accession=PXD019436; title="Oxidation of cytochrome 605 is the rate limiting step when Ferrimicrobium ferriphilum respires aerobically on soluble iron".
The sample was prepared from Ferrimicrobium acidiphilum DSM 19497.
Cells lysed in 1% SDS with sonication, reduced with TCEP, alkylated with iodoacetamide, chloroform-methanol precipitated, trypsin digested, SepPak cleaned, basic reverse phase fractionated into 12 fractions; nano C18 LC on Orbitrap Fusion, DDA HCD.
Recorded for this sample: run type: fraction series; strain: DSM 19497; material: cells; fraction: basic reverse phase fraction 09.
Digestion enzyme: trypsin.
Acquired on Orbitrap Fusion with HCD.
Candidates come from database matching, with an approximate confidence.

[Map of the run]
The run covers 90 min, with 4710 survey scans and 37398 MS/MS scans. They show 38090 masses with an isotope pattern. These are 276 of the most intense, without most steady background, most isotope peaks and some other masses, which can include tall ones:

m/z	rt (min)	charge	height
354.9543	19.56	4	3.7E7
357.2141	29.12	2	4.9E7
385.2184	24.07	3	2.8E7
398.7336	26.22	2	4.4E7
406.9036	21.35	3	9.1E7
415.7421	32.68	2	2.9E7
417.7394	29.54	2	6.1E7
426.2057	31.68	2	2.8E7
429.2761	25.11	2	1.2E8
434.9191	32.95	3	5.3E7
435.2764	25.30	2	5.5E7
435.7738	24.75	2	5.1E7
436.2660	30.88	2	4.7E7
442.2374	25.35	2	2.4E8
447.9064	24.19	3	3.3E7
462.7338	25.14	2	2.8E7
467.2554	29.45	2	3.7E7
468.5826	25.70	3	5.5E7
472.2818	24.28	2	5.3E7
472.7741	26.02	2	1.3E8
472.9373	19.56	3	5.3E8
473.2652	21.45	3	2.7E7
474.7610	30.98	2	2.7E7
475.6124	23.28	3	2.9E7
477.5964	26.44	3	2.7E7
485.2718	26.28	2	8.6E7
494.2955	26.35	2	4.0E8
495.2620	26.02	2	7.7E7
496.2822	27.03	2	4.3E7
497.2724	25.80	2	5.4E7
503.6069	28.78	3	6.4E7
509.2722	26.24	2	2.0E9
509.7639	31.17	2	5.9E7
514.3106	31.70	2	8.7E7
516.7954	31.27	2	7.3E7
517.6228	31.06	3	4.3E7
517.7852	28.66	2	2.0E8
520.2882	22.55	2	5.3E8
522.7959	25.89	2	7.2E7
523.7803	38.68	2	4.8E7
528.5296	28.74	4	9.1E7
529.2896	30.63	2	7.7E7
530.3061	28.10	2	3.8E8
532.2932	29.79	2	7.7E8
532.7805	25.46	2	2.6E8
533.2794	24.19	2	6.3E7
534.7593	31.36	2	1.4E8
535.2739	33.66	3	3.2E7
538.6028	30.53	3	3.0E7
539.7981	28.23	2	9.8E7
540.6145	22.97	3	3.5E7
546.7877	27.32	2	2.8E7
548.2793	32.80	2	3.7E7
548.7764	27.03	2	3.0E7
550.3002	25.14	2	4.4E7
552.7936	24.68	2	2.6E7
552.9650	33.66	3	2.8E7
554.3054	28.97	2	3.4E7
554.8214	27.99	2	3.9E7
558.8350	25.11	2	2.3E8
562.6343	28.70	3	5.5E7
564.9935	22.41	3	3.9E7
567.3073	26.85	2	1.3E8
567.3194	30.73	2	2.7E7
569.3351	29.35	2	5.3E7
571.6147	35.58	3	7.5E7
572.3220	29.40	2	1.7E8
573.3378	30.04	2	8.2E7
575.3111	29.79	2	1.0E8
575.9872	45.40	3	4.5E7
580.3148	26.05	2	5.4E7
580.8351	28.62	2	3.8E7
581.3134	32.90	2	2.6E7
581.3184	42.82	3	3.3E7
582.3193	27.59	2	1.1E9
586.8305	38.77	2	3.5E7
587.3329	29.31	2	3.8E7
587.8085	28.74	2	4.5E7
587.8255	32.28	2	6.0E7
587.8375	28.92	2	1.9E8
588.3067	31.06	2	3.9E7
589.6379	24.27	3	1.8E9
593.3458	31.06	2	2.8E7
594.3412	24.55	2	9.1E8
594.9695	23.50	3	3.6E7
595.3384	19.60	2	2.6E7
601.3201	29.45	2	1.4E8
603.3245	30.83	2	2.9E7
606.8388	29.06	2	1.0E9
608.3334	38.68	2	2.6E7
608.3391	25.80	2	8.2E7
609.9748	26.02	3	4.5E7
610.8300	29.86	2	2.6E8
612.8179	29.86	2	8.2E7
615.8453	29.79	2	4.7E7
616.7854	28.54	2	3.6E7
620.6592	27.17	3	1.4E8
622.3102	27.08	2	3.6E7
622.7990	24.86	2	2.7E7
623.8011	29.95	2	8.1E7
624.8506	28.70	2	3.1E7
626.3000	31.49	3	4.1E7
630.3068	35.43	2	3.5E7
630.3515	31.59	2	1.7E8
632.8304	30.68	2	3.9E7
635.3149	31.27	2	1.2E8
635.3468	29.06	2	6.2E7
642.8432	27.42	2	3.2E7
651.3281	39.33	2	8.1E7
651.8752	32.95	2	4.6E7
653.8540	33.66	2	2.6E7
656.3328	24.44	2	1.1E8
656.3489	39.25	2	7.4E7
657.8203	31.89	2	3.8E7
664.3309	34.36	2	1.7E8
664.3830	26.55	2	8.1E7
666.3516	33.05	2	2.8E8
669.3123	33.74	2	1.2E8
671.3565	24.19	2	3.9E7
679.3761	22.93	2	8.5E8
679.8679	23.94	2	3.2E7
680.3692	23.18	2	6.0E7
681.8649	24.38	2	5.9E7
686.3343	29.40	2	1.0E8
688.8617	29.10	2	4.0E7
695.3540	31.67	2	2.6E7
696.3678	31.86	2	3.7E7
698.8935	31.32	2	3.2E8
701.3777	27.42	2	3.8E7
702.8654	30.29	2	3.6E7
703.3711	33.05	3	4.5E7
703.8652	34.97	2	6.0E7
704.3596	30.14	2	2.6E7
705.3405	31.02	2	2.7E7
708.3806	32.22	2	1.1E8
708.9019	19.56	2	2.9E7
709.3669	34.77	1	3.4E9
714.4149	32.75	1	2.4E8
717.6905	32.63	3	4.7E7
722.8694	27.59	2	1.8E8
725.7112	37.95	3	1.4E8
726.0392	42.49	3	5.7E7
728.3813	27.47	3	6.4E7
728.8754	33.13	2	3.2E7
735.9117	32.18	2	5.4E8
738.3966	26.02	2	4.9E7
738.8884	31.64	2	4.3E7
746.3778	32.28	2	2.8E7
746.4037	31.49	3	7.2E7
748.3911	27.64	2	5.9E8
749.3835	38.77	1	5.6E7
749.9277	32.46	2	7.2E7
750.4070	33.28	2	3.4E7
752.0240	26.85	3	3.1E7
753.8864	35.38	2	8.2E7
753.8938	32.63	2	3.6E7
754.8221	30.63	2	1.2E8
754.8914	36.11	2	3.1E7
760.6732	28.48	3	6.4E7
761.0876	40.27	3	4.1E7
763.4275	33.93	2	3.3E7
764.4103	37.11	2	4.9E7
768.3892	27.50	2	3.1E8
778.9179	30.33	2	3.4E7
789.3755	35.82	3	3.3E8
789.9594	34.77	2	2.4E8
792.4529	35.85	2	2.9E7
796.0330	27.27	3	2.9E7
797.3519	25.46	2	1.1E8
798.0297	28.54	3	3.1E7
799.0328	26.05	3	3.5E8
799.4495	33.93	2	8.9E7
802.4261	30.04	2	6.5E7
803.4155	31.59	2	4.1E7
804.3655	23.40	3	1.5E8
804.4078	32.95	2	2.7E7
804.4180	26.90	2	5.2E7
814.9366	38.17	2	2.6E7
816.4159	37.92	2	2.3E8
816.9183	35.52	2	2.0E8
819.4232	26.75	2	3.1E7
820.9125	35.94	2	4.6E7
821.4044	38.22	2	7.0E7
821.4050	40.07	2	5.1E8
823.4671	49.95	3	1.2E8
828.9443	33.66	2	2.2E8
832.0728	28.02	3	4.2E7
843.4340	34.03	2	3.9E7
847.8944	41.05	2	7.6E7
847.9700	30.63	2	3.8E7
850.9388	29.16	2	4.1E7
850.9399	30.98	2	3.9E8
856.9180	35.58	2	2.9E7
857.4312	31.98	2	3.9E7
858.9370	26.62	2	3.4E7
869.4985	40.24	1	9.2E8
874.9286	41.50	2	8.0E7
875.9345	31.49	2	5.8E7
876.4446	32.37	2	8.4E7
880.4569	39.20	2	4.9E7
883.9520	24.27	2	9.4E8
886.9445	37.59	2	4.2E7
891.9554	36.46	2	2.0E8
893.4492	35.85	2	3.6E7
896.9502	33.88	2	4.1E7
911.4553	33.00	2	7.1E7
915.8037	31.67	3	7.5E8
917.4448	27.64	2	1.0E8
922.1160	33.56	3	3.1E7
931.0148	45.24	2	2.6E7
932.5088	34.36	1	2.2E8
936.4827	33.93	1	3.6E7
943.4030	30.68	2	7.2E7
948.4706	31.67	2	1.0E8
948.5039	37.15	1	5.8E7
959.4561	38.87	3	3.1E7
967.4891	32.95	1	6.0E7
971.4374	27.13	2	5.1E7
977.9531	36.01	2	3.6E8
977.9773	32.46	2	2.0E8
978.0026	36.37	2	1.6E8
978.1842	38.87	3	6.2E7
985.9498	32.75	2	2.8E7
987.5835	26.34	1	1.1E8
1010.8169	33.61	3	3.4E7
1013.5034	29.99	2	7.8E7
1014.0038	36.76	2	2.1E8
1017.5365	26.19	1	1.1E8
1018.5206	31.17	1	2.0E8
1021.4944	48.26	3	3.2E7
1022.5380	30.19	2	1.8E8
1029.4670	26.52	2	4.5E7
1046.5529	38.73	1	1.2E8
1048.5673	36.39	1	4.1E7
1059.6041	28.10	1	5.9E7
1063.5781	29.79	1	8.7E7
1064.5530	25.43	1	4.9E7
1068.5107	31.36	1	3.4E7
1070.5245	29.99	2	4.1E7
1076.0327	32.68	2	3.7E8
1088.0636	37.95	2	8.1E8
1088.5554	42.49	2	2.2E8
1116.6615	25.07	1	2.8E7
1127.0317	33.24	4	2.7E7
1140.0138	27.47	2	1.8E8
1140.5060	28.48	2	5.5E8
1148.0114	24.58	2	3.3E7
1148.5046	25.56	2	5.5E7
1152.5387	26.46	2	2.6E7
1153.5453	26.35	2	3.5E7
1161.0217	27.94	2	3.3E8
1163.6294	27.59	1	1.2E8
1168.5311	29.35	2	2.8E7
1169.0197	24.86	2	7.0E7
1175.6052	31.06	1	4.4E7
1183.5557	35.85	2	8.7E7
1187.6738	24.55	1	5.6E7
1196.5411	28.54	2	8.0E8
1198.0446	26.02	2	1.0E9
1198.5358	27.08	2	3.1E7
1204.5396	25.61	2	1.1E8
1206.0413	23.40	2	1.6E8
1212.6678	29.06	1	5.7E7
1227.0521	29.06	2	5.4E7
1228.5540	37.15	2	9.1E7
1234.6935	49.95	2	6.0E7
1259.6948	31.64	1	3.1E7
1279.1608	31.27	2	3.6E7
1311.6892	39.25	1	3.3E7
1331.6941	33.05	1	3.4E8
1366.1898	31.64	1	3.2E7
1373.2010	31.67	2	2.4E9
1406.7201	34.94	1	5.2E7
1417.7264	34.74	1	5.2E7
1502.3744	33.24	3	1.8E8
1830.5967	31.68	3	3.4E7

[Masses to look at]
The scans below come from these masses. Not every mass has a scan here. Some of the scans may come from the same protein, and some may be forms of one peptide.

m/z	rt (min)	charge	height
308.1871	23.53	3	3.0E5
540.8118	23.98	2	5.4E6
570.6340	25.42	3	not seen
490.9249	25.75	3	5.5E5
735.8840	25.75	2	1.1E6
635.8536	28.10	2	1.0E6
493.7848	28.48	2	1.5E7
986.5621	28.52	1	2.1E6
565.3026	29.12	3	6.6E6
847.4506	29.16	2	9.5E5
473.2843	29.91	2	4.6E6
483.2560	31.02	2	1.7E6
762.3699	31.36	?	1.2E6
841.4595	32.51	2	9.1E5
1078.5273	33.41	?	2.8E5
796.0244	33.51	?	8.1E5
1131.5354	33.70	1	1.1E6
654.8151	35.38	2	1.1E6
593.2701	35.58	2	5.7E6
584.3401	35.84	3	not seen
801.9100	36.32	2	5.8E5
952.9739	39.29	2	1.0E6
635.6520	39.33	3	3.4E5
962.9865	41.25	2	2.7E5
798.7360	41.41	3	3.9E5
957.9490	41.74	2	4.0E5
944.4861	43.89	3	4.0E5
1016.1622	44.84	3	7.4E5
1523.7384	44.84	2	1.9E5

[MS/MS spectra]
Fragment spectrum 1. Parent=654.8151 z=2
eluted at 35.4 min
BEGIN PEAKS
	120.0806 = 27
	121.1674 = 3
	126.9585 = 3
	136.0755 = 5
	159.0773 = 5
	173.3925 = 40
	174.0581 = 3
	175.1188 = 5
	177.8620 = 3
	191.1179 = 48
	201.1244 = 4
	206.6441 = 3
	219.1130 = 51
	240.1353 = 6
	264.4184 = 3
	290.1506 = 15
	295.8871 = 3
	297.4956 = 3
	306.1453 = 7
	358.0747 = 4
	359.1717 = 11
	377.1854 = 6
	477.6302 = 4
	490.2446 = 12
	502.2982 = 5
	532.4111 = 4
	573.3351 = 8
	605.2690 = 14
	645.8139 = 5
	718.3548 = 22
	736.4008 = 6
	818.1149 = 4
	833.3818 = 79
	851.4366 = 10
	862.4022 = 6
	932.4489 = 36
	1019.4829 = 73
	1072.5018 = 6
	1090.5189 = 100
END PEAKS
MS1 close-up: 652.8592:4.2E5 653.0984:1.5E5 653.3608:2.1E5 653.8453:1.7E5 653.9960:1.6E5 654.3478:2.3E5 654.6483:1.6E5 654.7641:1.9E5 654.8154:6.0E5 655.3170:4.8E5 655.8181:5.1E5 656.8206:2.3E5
Matched peaks: y9 at 1090.52 | y6 at 833.38 | y8 at 1019.48 | b2 at 219.11 | a2 at 191.12 | y7 at 932.45 | imm(F) at 120.08 | y5 at 718.35 | b3 at 290.15 | y4 at 605.27 | y3 at 490.24 | b4-H2O at 359.17 | internal FAS at 306.15 | y9-H2O at 1072.50 | b4 at 377.19 | y1 at 175.12 | p-H2O++ at 645.81 | internal AS at 159.08
Call: AFASVDLDWER
Reliability: 99%
Other possibilities: none found
From: GDP-mannose 4,6-dehydratase (gmd, A0A0D8FTD5)

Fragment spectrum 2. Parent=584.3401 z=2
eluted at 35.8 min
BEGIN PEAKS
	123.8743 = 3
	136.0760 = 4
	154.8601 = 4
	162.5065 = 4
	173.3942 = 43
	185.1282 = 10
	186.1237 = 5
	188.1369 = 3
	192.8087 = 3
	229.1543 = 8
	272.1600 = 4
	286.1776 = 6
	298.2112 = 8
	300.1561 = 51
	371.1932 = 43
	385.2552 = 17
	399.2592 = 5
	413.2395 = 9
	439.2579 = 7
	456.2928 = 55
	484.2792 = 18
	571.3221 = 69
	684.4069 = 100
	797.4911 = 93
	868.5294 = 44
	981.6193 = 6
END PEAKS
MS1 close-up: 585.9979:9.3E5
Matched peaks: y6 at 684.41 | y7 at 797.49 | y5 at 571.32 | y4 at 456.29 | b3 at 300.16 | y8 at 868.53 | b4 at 371.19 | b5 at 484.28 | y3 at 385.26 | internal LA at 185.13 | internal DLAL at 413.24 | internal LAL at 298.21 | y9 at 981.62 | a3 at 272.16
Call: ADLALLN[+0.9840]APLR
Reliability: 99%
Other possibilities: none found
From: GDP-mannose 4,6-dehydratase (gmd, A0A0D8FTD5)

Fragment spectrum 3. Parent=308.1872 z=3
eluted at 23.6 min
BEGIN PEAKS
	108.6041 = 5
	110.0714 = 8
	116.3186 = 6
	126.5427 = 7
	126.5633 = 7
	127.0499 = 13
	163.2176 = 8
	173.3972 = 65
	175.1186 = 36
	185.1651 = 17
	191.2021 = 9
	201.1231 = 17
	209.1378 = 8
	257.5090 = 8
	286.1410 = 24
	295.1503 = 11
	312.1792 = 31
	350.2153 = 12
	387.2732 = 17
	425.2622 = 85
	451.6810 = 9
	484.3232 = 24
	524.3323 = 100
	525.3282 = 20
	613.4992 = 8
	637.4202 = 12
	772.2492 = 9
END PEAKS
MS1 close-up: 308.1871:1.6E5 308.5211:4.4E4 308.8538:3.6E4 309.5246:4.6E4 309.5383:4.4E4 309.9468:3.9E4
Matched peaks: y4 at 524.33 | y3 at 425.26 | y1 at 175.12 | y2 at 312.18 | b3 at 286.14 | y5 at 637.42 | y2-NH3 at 295.15 | imm(H) at 110.07
Call: LGDIVLHR
Reliability: 99%
Other possibilities: none found
From: VWFA domain-containing protein (FEAC_18880, A0A0D8FTX2)

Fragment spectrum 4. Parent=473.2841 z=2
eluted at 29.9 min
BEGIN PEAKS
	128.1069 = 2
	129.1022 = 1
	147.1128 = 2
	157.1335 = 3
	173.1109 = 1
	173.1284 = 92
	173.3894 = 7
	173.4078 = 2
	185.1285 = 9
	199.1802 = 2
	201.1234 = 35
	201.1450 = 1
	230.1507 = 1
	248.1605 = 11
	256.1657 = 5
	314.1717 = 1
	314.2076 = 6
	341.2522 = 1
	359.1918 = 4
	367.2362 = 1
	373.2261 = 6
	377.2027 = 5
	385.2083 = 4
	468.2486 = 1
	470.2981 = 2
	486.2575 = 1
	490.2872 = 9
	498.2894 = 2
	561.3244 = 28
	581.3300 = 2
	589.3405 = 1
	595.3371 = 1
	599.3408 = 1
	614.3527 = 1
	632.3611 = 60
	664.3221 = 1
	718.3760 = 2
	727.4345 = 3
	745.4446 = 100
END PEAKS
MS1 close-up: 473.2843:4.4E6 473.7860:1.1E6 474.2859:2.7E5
Matched peaks: y7 at 745.44 | a2 at 173.13 | y6 at 632.36 | b2 at 201.12 | y5 at 561.32 | y2 at 248.16 | internal IA at 185.13 | y4 at 490.29 | b3 at 314.21 | y7++ at 373.23 | y3 at 377.20 | internal IAA at 256.17 | internal AALE at 385.21 | y3-H2O at 359.19 | internal IA-CO at 157.13 | y7-H2O at 727.43 | y1 at 147.11 | y1-H2O at 129.10 | y2-H2O at 230.15 | y6-H2O at 614.35 | internal ALE at 314.17 | b4-H2O at 367.24
Call: SIIAALETK
Reliability: 99%
Other possibilities: none found
From: dCTP deaminase, dUMP-forming (dcd, A0A0D8FW78)

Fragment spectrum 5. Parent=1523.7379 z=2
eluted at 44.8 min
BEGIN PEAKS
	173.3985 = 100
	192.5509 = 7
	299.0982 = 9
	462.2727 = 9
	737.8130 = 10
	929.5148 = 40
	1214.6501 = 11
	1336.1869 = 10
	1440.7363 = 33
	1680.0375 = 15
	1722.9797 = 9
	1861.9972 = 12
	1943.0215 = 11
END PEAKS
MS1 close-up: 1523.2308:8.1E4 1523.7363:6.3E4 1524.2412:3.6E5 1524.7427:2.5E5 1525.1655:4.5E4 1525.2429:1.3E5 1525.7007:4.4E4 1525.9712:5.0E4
Matched peaks: y8 at 929.51 | y13 at 1440.74 | y11 at 1214.65 | y4 at 462.27
Call: ANVEYTGAEAVDLLC[+57.0215]PEGLDPQLEAPFK
Reliability: 60%
Other possibilities: none found
From: Tyrosine phenol-lyase (tpl, A0A0D8FQH8), if the peptide is right

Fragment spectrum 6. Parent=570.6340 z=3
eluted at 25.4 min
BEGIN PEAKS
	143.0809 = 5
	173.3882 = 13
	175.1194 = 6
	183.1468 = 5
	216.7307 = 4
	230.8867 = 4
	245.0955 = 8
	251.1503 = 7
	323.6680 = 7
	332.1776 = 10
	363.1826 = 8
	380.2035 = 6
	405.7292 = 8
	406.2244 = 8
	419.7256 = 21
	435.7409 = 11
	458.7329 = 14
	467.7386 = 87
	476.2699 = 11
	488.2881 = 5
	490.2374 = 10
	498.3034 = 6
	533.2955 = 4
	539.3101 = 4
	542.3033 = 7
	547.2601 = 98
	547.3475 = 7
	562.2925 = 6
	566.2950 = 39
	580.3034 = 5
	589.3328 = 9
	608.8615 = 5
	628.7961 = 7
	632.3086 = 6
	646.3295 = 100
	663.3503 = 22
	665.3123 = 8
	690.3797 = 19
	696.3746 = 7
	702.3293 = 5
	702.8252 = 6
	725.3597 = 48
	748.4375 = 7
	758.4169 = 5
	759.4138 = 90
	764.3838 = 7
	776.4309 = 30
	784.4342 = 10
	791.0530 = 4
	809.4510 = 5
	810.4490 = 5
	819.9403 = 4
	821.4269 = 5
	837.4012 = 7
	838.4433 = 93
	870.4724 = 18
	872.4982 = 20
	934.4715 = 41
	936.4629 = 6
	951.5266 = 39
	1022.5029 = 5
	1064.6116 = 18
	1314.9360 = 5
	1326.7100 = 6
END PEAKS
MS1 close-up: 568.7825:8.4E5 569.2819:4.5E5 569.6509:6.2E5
Matched peaks: y8++ at 467.74 | y8 at 934.47 | b5 at 566.30 | b7 at 776.43 | b6 at 663.35 | y6 at 690.38 | y8-CH4SO at 870.47 | y8-H2O++ at 458.73 | y8-CH4SO++ at 435.74 | b6++ at 332.18 | y5 at 589.33 | b2 at 251.15 | a7 at 748.44 | y1 at 175.12 | b7-H2O at 758.42 | y4 at 488.29
Call: IHSVEPIPM[+15.9949]TTIAER
Reliability: 99%
Other possibilities: none found
From: Tyrosine phenol-lyase (tpl, A0A0D8FQH8)

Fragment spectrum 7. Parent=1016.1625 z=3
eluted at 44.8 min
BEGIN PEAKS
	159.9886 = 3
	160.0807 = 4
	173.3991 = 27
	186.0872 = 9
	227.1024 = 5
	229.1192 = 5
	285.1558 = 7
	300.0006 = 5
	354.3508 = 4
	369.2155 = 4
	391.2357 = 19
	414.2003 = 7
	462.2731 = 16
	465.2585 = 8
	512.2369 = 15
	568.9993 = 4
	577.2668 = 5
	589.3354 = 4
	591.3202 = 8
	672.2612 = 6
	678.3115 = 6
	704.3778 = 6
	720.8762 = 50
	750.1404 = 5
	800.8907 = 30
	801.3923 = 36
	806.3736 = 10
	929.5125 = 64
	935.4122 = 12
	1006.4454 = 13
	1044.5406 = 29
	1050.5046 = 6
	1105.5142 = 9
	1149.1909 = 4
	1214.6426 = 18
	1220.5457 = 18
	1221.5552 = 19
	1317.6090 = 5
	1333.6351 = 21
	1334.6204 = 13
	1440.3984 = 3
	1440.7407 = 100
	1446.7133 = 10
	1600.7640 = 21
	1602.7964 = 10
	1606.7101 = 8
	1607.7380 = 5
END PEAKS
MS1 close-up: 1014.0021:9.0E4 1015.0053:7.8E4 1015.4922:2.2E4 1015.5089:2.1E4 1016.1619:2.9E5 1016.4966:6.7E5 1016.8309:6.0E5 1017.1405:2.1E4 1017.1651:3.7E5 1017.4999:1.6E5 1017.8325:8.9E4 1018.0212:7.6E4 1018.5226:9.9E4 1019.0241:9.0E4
Matched peaks: y13 at 1440.74 | y8 at 929.51 | y13++ at 720.88 | y14++ M+1 at 801.39 | y14++ at 800.89 | y9 at 1044.54 | b13 at 1333.64 | y14 at 1600.76 | y3 at 391.24 | b12 M+1 at 1221.56 | b12 at 1220.55 | y11 at 1214.64 | y4 at 462.27 | internal PEGLD at 512.24 | b10 at 1006.45 | b9 at 935.41 | b14 at 1446.71 | b8 at 806.37 | b11 at 1105.51 | b2 at 186.09 | y5 at 591.32 | y8++ at 465.26 | b4 at 414.20 | b3 at 285.16 | b6 at 678.31 | internal PE at 227.10 | b5 at 577.27 | internal VE at 229.12
Call: ANVEYTGAEAVDLLC[+57.0215]PEGLDPQLEAPFK
Reliability: 99%
Other possibilities: none found
From: Tyrosine phenol-lyase (tpl, A0A0D8FQH8)

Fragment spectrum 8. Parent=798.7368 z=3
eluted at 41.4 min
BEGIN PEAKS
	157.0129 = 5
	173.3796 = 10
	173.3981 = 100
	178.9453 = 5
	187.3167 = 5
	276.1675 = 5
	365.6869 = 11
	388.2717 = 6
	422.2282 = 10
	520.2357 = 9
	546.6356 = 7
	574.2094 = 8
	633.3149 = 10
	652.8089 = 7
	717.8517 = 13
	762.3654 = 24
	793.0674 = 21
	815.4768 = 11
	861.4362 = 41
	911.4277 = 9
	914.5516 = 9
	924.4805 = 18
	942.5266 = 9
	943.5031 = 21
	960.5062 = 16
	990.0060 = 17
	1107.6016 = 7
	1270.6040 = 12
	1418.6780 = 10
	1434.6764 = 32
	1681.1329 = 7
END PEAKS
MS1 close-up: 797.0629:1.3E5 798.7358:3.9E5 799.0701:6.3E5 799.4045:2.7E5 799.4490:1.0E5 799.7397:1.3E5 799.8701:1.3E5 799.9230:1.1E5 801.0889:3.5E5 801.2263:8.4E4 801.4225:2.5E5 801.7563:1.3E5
Matched peaks: y7 at 861.44 | b14 at 1434.68 | y6 at 762.37 | b10-NH3 at 943.50 | p-NH3+++ at 793.07 | y8 at 960.51 | b14++ at 717.85 | b13-NH3 at 1270.60 | b8-H2O++ at 365.69 | b9-H2O++ at 422.23 | y5 at 633.31 | y4 at 520.24 | b10-H2O at 942.53
Call: QGGGTPLHLVPDDFVVELTEDR
Reliability: 60%
Other possibilities: none found
From: VWFA domain-containing protein (FEAC_18880, A0A0D8FTX2), if the peptide is right

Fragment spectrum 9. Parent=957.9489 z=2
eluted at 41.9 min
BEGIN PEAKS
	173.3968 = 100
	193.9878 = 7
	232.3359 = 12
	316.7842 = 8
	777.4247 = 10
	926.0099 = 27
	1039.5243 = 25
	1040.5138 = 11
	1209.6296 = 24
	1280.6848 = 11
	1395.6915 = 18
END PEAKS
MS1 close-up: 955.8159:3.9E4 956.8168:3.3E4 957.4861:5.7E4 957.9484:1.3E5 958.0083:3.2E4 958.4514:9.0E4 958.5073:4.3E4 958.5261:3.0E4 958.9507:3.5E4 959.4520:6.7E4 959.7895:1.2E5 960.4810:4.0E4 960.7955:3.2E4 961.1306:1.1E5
Matched peaks: y9 at 1039.52 | y11 at 1209.63 | y13 at 1395.69 | y7 at 777.42
Call: GDSM[+15.9949]IDAGIFDGDFAIVR
Reliability: 90%
Other possibilities: none found
From: LexA repressor (lexA, A0A0D8FVT6)

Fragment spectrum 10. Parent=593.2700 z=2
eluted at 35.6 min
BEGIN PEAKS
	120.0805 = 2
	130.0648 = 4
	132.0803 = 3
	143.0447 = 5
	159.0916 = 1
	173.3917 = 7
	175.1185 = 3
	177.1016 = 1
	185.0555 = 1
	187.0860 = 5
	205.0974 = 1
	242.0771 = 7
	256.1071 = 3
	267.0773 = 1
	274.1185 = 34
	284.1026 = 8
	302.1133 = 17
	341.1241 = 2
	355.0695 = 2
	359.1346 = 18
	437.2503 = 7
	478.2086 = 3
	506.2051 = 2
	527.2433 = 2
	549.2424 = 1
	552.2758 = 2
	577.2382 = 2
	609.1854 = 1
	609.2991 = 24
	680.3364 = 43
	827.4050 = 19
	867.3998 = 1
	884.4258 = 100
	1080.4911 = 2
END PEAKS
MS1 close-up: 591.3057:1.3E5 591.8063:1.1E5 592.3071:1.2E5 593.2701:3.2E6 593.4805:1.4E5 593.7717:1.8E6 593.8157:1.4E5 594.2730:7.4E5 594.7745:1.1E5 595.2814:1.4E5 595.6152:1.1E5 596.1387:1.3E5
Matched peaks: y8 at 884.43 | y6 at 680.34 | a2 at 274.12 | y5 at 609.30 | y7 at 827.41 | b3 at 359.13 | b2 at 302.11 | b2-H2O at 284.10 | y3 at 437.25 | y1 at 175.12 | a4 at 478.21 | b4 at 506.21 | y9-NH3++ at 527.24 | imm(F) at 120.08 | b5 at 577.24 | y4 at 552.28 | b3-H2O at 341.12 | imm(W) at 159.09 | internal GF-CO at 177.10 | internal GF at 205.10 | y8-NH3 at 867.40 | a5 at 549.24
Call: DWGFAGDYVR
Reliability: 99%
Other possibilities: none found
From: GDP-mannose 4,6-dehydratase (gmd, A0A0D8FTD5)

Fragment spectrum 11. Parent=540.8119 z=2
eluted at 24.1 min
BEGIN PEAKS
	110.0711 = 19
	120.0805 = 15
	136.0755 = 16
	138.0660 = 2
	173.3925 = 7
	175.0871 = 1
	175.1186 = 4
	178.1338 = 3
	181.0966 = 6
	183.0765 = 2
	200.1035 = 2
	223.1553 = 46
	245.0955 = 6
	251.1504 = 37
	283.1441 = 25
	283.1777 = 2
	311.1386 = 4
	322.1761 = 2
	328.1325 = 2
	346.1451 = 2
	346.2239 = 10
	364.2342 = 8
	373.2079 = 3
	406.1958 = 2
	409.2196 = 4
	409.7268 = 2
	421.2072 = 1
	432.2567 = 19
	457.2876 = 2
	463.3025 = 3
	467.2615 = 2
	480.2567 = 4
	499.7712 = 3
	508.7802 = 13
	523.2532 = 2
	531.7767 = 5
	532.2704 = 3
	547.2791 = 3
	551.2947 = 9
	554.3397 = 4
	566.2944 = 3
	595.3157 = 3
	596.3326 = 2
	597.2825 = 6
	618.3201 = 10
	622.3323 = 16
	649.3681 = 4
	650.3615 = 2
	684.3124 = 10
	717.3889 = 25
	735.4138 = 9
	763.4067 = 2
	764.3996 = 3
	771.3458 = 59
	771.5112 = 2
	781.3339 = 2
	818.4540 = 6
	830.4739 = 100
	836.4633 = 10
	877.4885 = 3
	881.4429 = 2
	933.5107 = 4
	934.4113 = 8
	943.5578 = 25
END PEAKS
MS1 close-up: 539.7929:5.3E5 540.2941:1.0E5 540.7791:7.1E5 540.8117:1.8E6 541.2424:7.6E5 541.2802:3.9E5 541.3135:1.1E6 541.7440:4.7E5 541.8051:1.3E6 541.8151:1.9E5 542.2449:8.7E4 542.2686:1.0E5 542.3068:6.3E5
Matched peaks: y8 at 830.47 | a2 at 223.16 | b2 at 251.15 | y9 at 943.56 | y7 at 717.39 | y4 at 432.26 | imm(H) at 110.07 | b3-H2O at 346.22 | y6 at 618.32 | b3 at 364.23 | y1 at 175.12 | b6 at 649.37 | y5 at 547.28 | b4 at 463.30
Call: HIIVADLGSR
Reliability: 99%
Other possibilities: none found
From: FHA domain-containing protein FhaB (fhaB, A0A0D8FWB4)
Probable second peptide in the scan: M[+15.9949]PTLAAAAYR (2+), giving b2 at 245.10 | b3 at 346.15 | y3 at 409.22 | y4 at 480.26 | y5 at 551.29 | y6 at 622.33 | y7 at 735.41 | y8 at 836.46 | y9 at 933.51

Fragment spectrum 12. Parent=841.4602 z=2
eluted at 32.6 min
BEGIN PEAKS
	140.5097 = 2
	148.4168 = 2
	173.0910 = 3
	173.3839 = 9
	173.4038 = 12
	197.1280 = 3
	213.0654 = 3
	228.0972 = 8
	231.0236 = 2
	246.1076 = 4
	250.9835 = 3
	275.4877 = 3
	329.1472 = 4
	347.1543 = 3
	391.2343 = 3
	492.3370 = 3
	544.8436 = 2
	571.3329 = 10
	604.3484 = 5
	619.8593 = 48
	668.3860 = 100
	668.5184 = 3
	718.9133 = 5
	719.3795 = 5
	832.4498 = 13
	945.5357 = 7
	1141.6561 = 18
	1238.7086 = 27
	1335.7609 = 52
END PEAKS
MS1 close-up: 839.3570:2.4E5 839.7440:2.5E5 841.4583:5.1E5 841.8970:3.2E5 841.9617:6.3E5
Matched peaks: y13++ at 668.39 | y13 at 1335.76 | y12++ at 619.86 | y12 at 1238.71 | y11 at 1141.66 | y8 at 832.45 | y11++ at 571.33 | b3-H2O at 228.10 | y9 at 945.54 | y6 at 604.35 | y14++ at 718.91 | b4-H2O at 329.15 | b3 at 246.11 | internal PV at 197.13 | internal PPPV at 391.23 | internal AT at 173.09 | b4 at 347.15
Call: SSATPPPVLIDSVATAR
Reliability: 99%
Other possibilities: none found
From: L-threonylcarbamoyladenylate synthase (ywlC, A0A0D8FWA2)

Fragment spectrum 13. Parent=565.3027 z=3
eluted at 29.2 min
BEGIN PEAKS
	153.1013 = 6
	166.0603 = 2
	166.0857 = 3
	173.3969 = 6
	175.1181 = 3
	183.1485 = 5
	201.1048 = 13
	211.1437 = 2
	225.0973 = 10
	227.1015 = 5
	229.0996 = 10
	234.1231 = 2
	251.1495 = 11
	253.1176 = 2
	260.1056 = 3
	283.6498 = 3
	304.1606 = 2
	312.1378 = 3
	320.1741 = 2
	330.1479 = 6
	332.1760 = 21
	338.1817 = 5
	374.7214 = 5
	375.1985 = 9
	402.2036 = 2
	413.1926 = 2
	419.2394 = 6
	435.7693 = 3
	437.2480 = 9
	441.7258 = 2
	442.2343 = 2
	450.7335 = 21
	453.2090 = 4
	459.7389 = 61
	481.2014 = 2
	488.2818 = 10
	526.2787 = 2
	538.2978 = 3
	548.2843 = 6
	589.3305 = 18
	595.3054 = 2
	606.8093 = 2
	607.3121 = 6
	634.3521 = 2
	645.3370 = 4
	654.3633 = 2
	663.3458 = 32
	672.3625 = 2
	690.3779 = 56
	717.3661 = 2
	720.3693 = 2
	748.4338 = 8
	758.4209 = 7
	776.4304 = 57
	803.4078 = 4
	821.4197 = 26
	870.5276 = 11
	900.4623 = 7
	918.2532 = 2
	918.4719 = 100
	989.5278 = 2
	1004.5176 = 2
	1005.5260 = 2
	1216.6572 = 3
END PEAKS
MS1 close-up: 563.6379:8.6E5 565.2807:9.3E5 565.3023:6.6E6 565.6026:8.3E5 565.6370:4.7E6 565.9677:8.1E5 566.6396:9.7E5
Relative to scan 6, the neutral mass is about 15.99 Da lighter. The peaks in common include that scan's b2, b6, b6++, b7, y1, y4, y5 and y6. Moved by the same mass, divided by the ion's charge: scan 6's y8 to 918.47, y8++ to 459.74.
Matched peaks: y8 at 918.47 | y8++ at 459.74 | b7 at 776.43 | y6 at 690.38 | b6 at 663.35 | y7 at 821.42 | y8-H2O++ at 450.73 | b6++ at 332.18 | y5 at 589.33 | internal PM-CO at 201.10 | b2 at 251.15 | internal HS at 225.10 | y4 at 488.28 | internal PM at 229.10 | y3 at 375.20 | b4 at 437.25 | a7 at 748.43 | b7-H2O at 758.42 | y8-H2O at 900.46 | b5-H2O at 548.28 | b4-H2O at 419.24 | internal PMT at 330.15 | b3 at 338.18 | internal PI-CO at 183.15 | internal EP at 227.10 | internal HSVE at 453.21 | b6-H2O at 645.34 | y7-H2O at 803.41 | y1 at 175.12 | b5++ at 283.65 | internal PMT-H2O at 312.14 | y6-H2O at 672.36 | b3-H2O at 320.17 | y2 at 304.16 | y7-H2O++ at 402.20 | b9 M+1 at 1005.53 | b9 at 1004.52 | internal PI at 211.14
Call: IHSVEPIPMTTIAER
Reliability: 99%
Other possibilities: none found
From: Tyrosine phenol-lyase (tpl, A0A0D8FQH8)

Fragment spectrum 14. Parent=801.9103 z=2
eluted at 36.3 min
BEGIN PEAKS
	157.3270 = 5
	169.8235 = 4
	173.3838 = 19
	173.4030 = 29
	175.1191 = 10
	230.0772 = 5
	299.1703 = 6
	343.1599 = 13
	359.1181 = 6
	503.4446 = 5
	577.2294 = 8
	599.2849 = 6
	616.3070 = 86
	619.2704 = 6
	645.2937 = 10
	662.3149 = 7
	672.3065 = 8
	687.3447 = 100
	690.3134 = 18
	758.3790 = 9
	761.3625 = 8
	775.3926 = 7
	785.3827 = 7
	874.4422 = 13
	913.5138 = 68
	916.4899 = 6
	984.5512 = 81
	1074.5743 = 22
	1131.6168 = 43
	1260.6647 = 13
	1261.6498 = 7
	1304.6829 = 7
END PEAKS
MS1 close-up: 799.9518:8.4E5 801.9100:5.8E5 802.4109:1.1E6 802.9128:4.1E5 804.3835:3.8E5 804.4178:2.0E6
Matched peaks: y6 at 687.34 | y5 at 616.31 | y9 at 984.55 | y8 at 913.51 | y10 at 1131.62 | b7 at 690.31 | b4 at 343.16 | y11 at 1260.66 | y1 at 175.12 | b7-H2O at 672.31 | b8-H2O at 785.38 | a7 at 662.31 | b9 at 916.49 | y5-NH3 at 599.28 | b6 at 619.27 | internal GGDE at 359.12 | internal GGD at 230.08
Call: LGGDEFALLAPQTDR
Reliability: 99%
Other possibilities: none found
From: Response regulator PleD (pleD, A0A0D8FRH8)

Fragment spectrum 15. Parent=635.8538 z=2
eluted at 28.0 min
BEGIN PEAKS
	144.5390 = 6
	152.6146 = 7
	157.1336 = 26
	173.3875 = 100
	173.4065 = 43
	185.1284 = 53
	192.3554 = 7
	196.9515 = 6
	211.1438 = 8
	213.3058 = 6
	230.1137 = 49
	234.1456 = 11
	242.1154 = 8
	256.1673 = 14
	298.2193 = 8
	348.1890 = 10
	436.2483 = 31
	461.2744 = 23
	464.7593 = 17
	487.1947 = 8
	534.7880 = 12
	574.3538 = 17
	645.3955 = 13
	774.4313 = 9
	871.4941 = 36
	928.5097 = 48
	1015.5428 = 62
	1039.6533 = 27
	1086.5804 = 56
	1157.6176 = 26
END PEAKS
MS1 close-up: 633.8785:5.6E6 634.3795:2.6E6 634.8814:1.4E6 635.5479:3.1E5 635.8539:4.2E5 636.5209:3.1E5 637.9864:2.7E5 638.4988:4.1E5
Matched peaks: y10 at 1015.54 | y11 at 1086.58 | b2 at 185.13 | internal AAS at 230.11 | y9 at 928.51 | y8 at 871.49 | y8++ at 436.25 | a2 at 157.13 | y12 at 1157.62 | y4 at 461.27 | y9++ at 464.76 | y5 at 574.35 | b3 at 256.17 | y6 at 645.40 | y11-H2O++ at 534.79 | y2 at 234.15 | y3 at 348.19 | y7 at 774.43 | internal SGP at 242.12
Call: IAASGPQ[+0.9840]AILNSK
Reliability: 98%
Other possibilities: none found
From: Carnitinyl-CoA dehydratase (caiD, A0A0D8FTJ5)

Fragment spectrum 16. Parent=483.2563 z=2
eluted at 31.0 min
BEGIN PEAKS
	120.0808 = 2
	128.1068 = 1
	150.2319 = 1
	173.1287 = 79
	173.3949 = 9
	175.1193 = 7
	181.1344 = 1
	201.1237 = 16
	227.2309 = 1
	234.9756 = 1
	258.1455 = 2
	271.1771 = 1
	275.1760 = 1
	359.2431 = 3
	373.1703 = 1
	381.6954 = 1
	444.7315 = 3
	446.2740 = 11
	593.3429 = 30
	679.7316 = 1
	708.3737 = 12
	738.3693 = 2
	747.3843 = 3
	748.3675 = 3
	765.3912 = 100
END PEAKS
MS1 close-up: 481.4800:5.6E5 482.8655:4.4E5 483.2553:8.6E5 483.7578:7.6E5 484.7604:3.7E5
Matched peaks: y7 at 765.39 | a2 at 173.13 | y5 at 593.34 | b2 at 201.12 | y6 at 708.37 | y4 at 446.27 | y1 at 175.12 | y7-H2O at 747.38 | y3 at 359.24 | y7-NH3 at 748.37 | imm(F) at 120.08 | b3 at 258.15 | b4 at 373.17 | y2-NH3 at 271.18
Call: SLGDFSALR
Reliability: 99%
Other possibilities: none found
From: Calcineurin-like phosphoesterase superfamily domain protein (FEAC_17770, A0A0D8FVY9)

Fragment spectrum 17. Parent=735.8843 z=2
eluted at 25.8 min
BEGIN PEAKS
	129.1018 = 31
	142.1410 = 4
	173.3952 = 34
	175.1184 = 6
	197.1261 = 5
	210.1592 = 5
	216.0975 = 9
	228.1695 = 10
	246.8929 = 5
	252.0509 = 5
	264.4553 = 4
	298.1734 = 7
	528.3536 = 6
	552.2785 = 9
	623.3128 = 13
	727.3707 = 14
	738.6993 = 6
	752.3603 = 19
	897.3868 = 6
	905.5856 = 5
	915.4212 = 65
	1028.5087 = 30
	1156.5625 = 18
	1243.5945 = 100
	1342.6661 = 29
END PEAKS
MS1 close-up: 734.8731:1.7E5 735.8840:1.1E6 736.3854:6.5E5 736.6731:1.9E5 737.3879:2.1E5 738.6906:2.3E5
Matched peaks: y10 at 1243.59 | y7 at 915.42 | y8 at 1028.51 | y11 at 1342.67 | y6 at 752.36 | y9 at 1156.56 | p-NH3++ at 727.37 | y5 at 623.31 | b2 at 228.17 | y4 at 552.28 | internal SQ at 216.10 | b3-NH3 at 298.17 | y1 at 175.12 | b2-H2O at 210.16
Call: KVSQIYEATFER
Reliability: 99%
Other possibilities: none found
From: DUF1707 domain-containing protein (FEAC_01190, A0A0D8FYZ4)

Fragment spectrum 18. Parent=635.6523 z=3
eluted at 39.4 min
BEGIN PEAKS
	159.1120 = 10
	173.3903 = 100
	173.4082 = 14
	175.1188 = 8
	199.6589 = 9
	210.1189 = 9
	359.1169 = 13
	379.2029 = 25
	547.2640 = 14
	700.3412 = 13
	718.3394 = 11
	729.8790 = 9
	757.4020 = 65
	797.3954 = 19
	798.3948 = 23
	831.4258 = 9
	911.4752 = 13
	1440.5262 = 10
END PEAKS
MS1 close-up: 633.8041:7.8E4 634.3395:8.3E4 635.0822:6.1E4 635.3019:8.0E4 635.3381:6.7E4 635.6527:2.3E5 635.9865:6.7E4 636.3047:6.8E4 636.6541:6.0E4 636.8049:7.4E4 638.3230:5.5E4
Matched peaks: y6 at 757.40 | y6++ at 379.20 | y4 at 547.26 | b7-H2O at 700.34 | b7 at 718.34 | a2 at 159.11 | b8 at 831.43 | y1 at 175.12
Call: SVAM[+15.9949]ELALTSEPIWADR
Reliability: 90%
Other possibilities: none found
From: Carnitinyl-CoA dehydratase (caiD, A0A0D8FTJ5)

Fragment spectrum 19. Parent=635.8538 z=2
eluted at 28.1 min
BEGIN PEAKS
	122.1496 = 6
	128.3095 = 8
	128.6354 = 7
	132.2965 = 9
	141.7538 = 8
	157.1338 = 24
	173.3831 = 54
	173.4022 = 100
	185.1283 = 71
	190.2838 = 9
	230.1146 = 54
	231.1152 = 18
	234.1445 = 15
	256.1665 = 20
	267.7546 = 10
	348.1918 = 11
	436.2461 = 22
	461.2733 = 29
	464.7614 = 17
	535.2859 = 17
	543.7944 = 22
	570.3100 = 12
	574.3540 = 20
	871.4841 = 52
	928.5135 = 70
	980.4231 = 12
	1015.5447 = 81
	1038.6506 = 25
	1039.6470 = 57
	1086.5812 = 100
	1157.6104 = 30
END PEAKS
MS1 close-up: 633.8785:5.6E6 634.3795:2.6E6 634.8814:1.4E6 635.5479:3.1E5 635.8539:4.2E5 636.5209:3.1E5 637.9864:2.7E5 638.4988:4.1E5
Same precursor as scan 15 and at about the same time. Recurring here: scan 15's y5, y8, y8++, y9, y9++, y10, y11 and y12.
Matched peaks: y11 at 1086.58 | y10 at 1015.54 | b2 at 185.13 | y9 at 928.51 | internal AAS at 230.11 | y8 at 871.48 | y12 at 1157.61 | y4 at 461.27 | a2 at 157.13 | y11++ at 543.79 | y8++ at 436.25 | b3 at 256.17 | y5 at 574.35 | internal AAS M+1 at 231.12 | y11-NH3++ at 535.29 | y9++ at 464.76 | y2 at 234.14 | y12-H2O++ at 570.31 | y3 at 348.19
Call: IAASGPQ[+0.9840]AILNSK
Reliability: 95%
Other possibilities: none found
From: Carnitinyl-CoA dehydratase (caiD, A0A0D8FTJ5)

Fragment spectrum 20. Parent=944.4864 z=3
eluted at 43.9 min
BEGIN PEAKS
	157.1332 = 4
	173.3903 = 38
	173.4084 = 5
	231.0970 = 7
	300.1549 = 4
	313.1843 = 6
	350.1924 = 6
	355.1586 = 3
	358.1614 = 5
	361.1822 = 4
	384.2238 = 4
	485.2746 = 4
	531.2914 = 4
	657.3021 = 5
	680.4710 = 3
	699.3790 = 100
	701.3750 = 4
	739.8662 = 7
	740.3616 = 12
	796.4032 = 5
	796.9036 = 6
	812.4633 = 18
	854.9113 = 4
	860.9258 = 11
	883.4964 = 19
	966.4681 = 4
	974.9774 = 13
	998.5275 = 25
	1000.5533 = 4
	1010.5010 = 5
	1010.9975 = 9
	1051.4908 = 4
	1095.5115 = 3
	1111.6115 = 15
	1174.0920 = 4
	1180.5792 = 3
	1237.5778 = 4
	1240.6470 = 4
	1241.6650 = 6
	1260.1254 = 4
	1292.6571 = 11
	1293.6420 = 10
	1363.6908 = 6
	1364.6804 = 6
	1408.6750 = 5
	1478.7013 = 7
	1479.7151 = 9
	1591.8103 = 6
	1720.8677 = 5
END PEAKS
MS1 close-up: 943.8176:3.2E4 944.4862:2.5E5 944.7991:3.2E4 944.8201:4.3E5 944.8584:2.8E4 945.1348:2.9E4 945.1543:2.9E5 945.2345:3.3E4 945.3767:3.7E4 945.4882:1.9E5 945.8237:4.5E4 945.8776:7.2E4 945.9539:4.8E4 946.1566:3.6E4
Matched peaks: y7 at 699.38 | y10 at 998.53 | y9 at 883.50 | y8 at 812.46 | y11 at 1111.61 | b18++ at 974.98 | b14++ M+1 at 740.36 | b12 at 1292.66 | b16++ at 860.93 | b19++ M+1 at 1011.00 | b14 M+1 at 1479.72 | b14++ at 739.87 | b14 at 1478.70 | b3 at 313.18 | y7++ at 350.19 | b15++ M+1 at 796.90 | b15 at 1591.81 | b13 at 1363.69 | b19++ at 1010.50 | b15++ at 796.40 | b16 at 1720.87 | internal DLE at 358.16 | y12 at 1240.65 | y22++ at 1174.09 | a2 at 157.13 | b5 at 485.27 | b18-NH3++ at 966.47 | y3 at 361.18 | internal LAD at 300.15 | b4 at 384.22 | y5 at 531.29 | y24++ at 1260.13
Call: ALQATGEEEHLLADLELDALPAGLGER
Reliability: 99%
Other possibilities: none found
From: VWFA domain-containing protein (FEAC_18880, A0A0D8FTX2)

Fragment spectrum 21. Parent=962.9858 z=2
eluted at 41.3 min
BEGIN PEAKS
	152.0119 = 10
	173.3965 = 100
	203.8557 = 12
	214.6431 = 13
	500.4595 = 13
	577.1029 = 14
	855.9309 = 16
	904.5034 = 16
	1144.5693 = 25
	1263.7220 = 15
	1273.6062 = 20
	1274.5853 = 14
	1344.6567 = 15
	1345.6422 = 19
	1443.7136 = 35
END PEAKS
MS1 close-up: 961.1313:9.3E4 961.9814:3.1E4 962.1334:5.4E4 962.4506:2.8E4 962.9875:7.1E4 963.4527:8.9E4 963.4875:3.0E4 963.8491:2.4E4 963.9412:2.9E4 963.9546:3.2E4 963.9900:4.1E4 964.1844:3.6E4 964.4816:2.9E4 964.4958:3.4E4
Matched peaks: y14 at 1443.71 | y11 at 1144.57 | y12 at 1273.61 | y17++ at 855.93 | y13 at 1344.66
Call: DVPAVVAEGSIVATSFHPE
Reliability: 90%
Other possibilities: none found
From: Pyridoxal 5'-phosphate synthase subunit PdxT (pdxT, A0A0D8FXA7)

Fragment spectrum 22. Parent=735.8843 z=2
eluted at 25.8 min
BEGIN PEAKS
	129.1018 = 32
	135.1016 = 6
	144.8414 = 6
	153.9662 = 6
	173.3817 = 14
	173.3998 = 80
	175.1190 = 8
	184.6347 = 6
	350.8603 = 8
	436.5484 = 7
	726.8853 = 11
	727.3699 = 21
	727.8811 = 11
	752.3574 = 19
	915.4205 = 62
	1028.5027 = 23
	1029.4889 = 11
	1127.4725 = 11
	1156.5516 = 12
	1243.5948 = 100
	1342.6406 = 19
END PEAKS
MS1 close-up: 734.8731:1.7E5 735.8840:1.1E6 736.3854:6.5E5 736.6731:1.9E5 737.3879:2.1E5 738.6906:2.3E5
The same precursor as scan 17 and at about the same time. The peaks in common include that scan's y1, y6, y7, y8 and y10.
Matched peaks: y10 at 1243.59 | y7 at 915.42 | y8 at 1028.50 | p-NH3++ at 727.37 | y6 at 752.36 | y1 at 175.12
Call: KVSQIYEATFER
Reliability: 99%
Other possibilities: none found
From: DUF1707 domain-containing protein (FEAC_01190, A0A0D8FYZ4)

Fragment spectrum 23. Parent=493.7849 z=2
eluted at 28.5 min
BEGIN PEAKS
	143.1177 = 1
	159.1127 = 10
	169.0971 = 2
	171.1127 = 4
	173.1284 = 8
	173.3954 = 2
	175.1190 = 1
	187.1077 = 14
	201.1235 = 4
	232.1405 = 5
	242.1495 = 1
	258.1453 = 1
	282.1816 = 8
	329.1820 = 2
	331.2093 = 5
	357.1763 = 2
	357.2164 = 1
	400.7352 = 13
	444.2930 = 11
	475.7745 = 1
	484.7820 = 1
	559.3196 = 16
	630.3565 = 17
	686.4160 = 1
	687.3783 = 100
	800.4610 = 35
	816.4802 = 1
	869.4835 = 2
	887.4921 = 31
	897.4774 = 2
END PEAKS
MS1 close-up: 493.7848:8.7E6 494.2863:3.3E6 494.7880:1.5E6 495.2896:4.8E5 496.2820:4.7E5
Matched peaks: y7 at 687.38 | y8 at 800.46 | y9 at 887.49 | y6 at 630.36 | y5 at 559.32 | b2 at 187.11 | y8++ at 400.74 | y4 at 444.29 | a2 at 159.11 | b3-H2O at 282.18 | internal SI-CO at 173.13 | y3 at 331.21 | y2 at 232.14 | internal SI at 201.12 | internal IG at 171.11 | y9-H2O at 869.48 | internal IGAD at 357.18 | internal SIGA at 329.18 | b2-H2O at 169.10 | y1 at 175.12 | internal IG-CO at 143.12 | internal SIG at 258.15 | internal IGA at 242.15 | p-H2O++ at 484.78 | b4 at 357.22
Call: VSIGADLVGR
Reliability: 99%
Other possibilities: none found
From: dCTP deaminase, dUMP-forming (dcd, A0A0D8FW78)

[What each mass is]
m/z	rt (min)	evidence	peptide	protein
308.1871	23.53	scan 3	LGDIVLHR	VWFA domain-containing protein (A0A0D8FTX2)
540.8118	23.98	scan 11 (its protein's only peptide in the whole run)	HIIVADLGSR	fhaB (rests on one peptide)
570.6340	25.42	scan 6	IHSVEPIPM[+15.9949]TTIAER	tpl
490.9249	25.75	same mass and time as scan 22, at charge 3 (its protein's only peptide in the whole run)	KVSQIYEATFER	DUF1707 domain-containing protein (A0A0D8FYZ4) (rests on one peptide)
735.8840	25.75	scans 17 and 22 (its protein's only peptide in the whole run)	KVSQIYEATFER	DUF1707 domain-containing protein (A0A0D8FYZ4) (rests on one peptide)
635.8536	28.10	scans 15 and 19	IAASGPQ[+0.9840]AILNSK	caiD
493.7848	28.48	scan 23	VSIGADLVGR	dcd
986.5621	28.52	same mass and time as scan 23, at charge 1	VSIGADLVGR	dcd
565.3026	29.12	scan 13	IHSVEPIPMTTIAER	tpl
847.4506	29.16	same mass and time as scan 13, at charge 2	IHSVEPIPMTTIAER	tpl
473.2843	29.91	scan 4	SIIAALETK	dcd
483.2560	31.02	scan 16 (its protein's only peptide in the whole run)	SLGDFSALR	Calcineurin-like phosphoesterase superfamily domain protein (A0A0D8FVY9) (rests on one peptide)
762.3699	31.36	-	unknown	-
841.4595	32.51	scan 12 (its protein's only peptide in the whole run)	SSATPPPVLIDSVATAR	ywlC (rests on one peptide)
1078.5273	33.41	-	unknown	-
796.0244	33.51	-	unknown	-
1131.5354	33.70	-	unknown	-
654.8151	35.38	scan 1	AFASVDLDWER	gmd
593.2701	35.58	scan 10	DWGFAGDYVR	gmd
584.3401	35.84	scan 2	ADLALLN[+0.9840]APLR	gmd
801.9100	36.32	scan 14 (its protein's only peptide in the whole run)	LGGDEFALLAPQTDR	pleD (rests on one peptide)
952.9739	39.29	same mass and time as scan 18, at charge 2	SVAM[+15.9949]ELALTSEPIWADR	caiD
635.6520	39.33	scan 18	SVAM[+15.9949]ELALTSEPIWADR	caiD
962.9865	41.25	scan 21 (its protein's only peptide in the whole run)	DVPAVVAEGSIVATSFHPE	pdxT (rests on one peptide)
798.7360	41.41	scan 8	QGGGTPLHLVPDDFVVELTEDR (uncertain)	VWFA domain-containing protein (A0A0D8FTX2), if the peptide is right
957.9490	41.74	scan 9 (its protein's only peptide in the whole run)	GDSM[+15.9949]IDAGIFDGDFAIVR	lexA (rests on one peptide)
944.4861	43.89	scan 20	ALQATGEEEHLLADLELDALPAGLGER	VWFA domain-containing protein (A0A0D8FTX2)
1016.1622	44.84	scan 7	ANVEYTGAEAVDLLC[+57.0215]PEGLDPQLEAPFK	tpl
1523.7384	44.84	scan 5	ANVEYTGAEAVDLLC[+57.0215]PEGLDPQLEAPFK (uncertain)	tpl, if the peptide is right

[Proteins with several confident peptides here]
- Scans 1, 2 and 10: 3 peptides of GDP-mannose 4,6-dehydratase (gmd, A0A0D8FTD5). These scans cover residues 218-227, 258-268 and 314-324 of its 324 residues.
- Scans 3 and 20: 2 peptides of VWFA domain-containing protein (FEAC_18880, A0A0D8FTX2). These scans cover residues 100-126 and 372-379 of its 646 residues. Scan 8 may belong here too.
- Scans 4 and 23: 2 peptides of dCTP deaminase, dUMP-forming (dcd, A0A0D8FW78). These scans cover residues 7-15 and 88-97 of its 186 residues.
- Scans 6, 7 and 13: 2 peptides of Tyrosine phenol-lyase (tpl, A0A0D8FQH8). These scans cover residues 12-26 and 130-157 of its 459 residues. Scan 5 may belong here too.
- Scans 15, 18 and 19: 2 peptides of Carnitinyl-CoA dehydratase (caiD, A0A0D8FTJ5). These scans cover residues 155-171 and 198-210 of its 265 residues.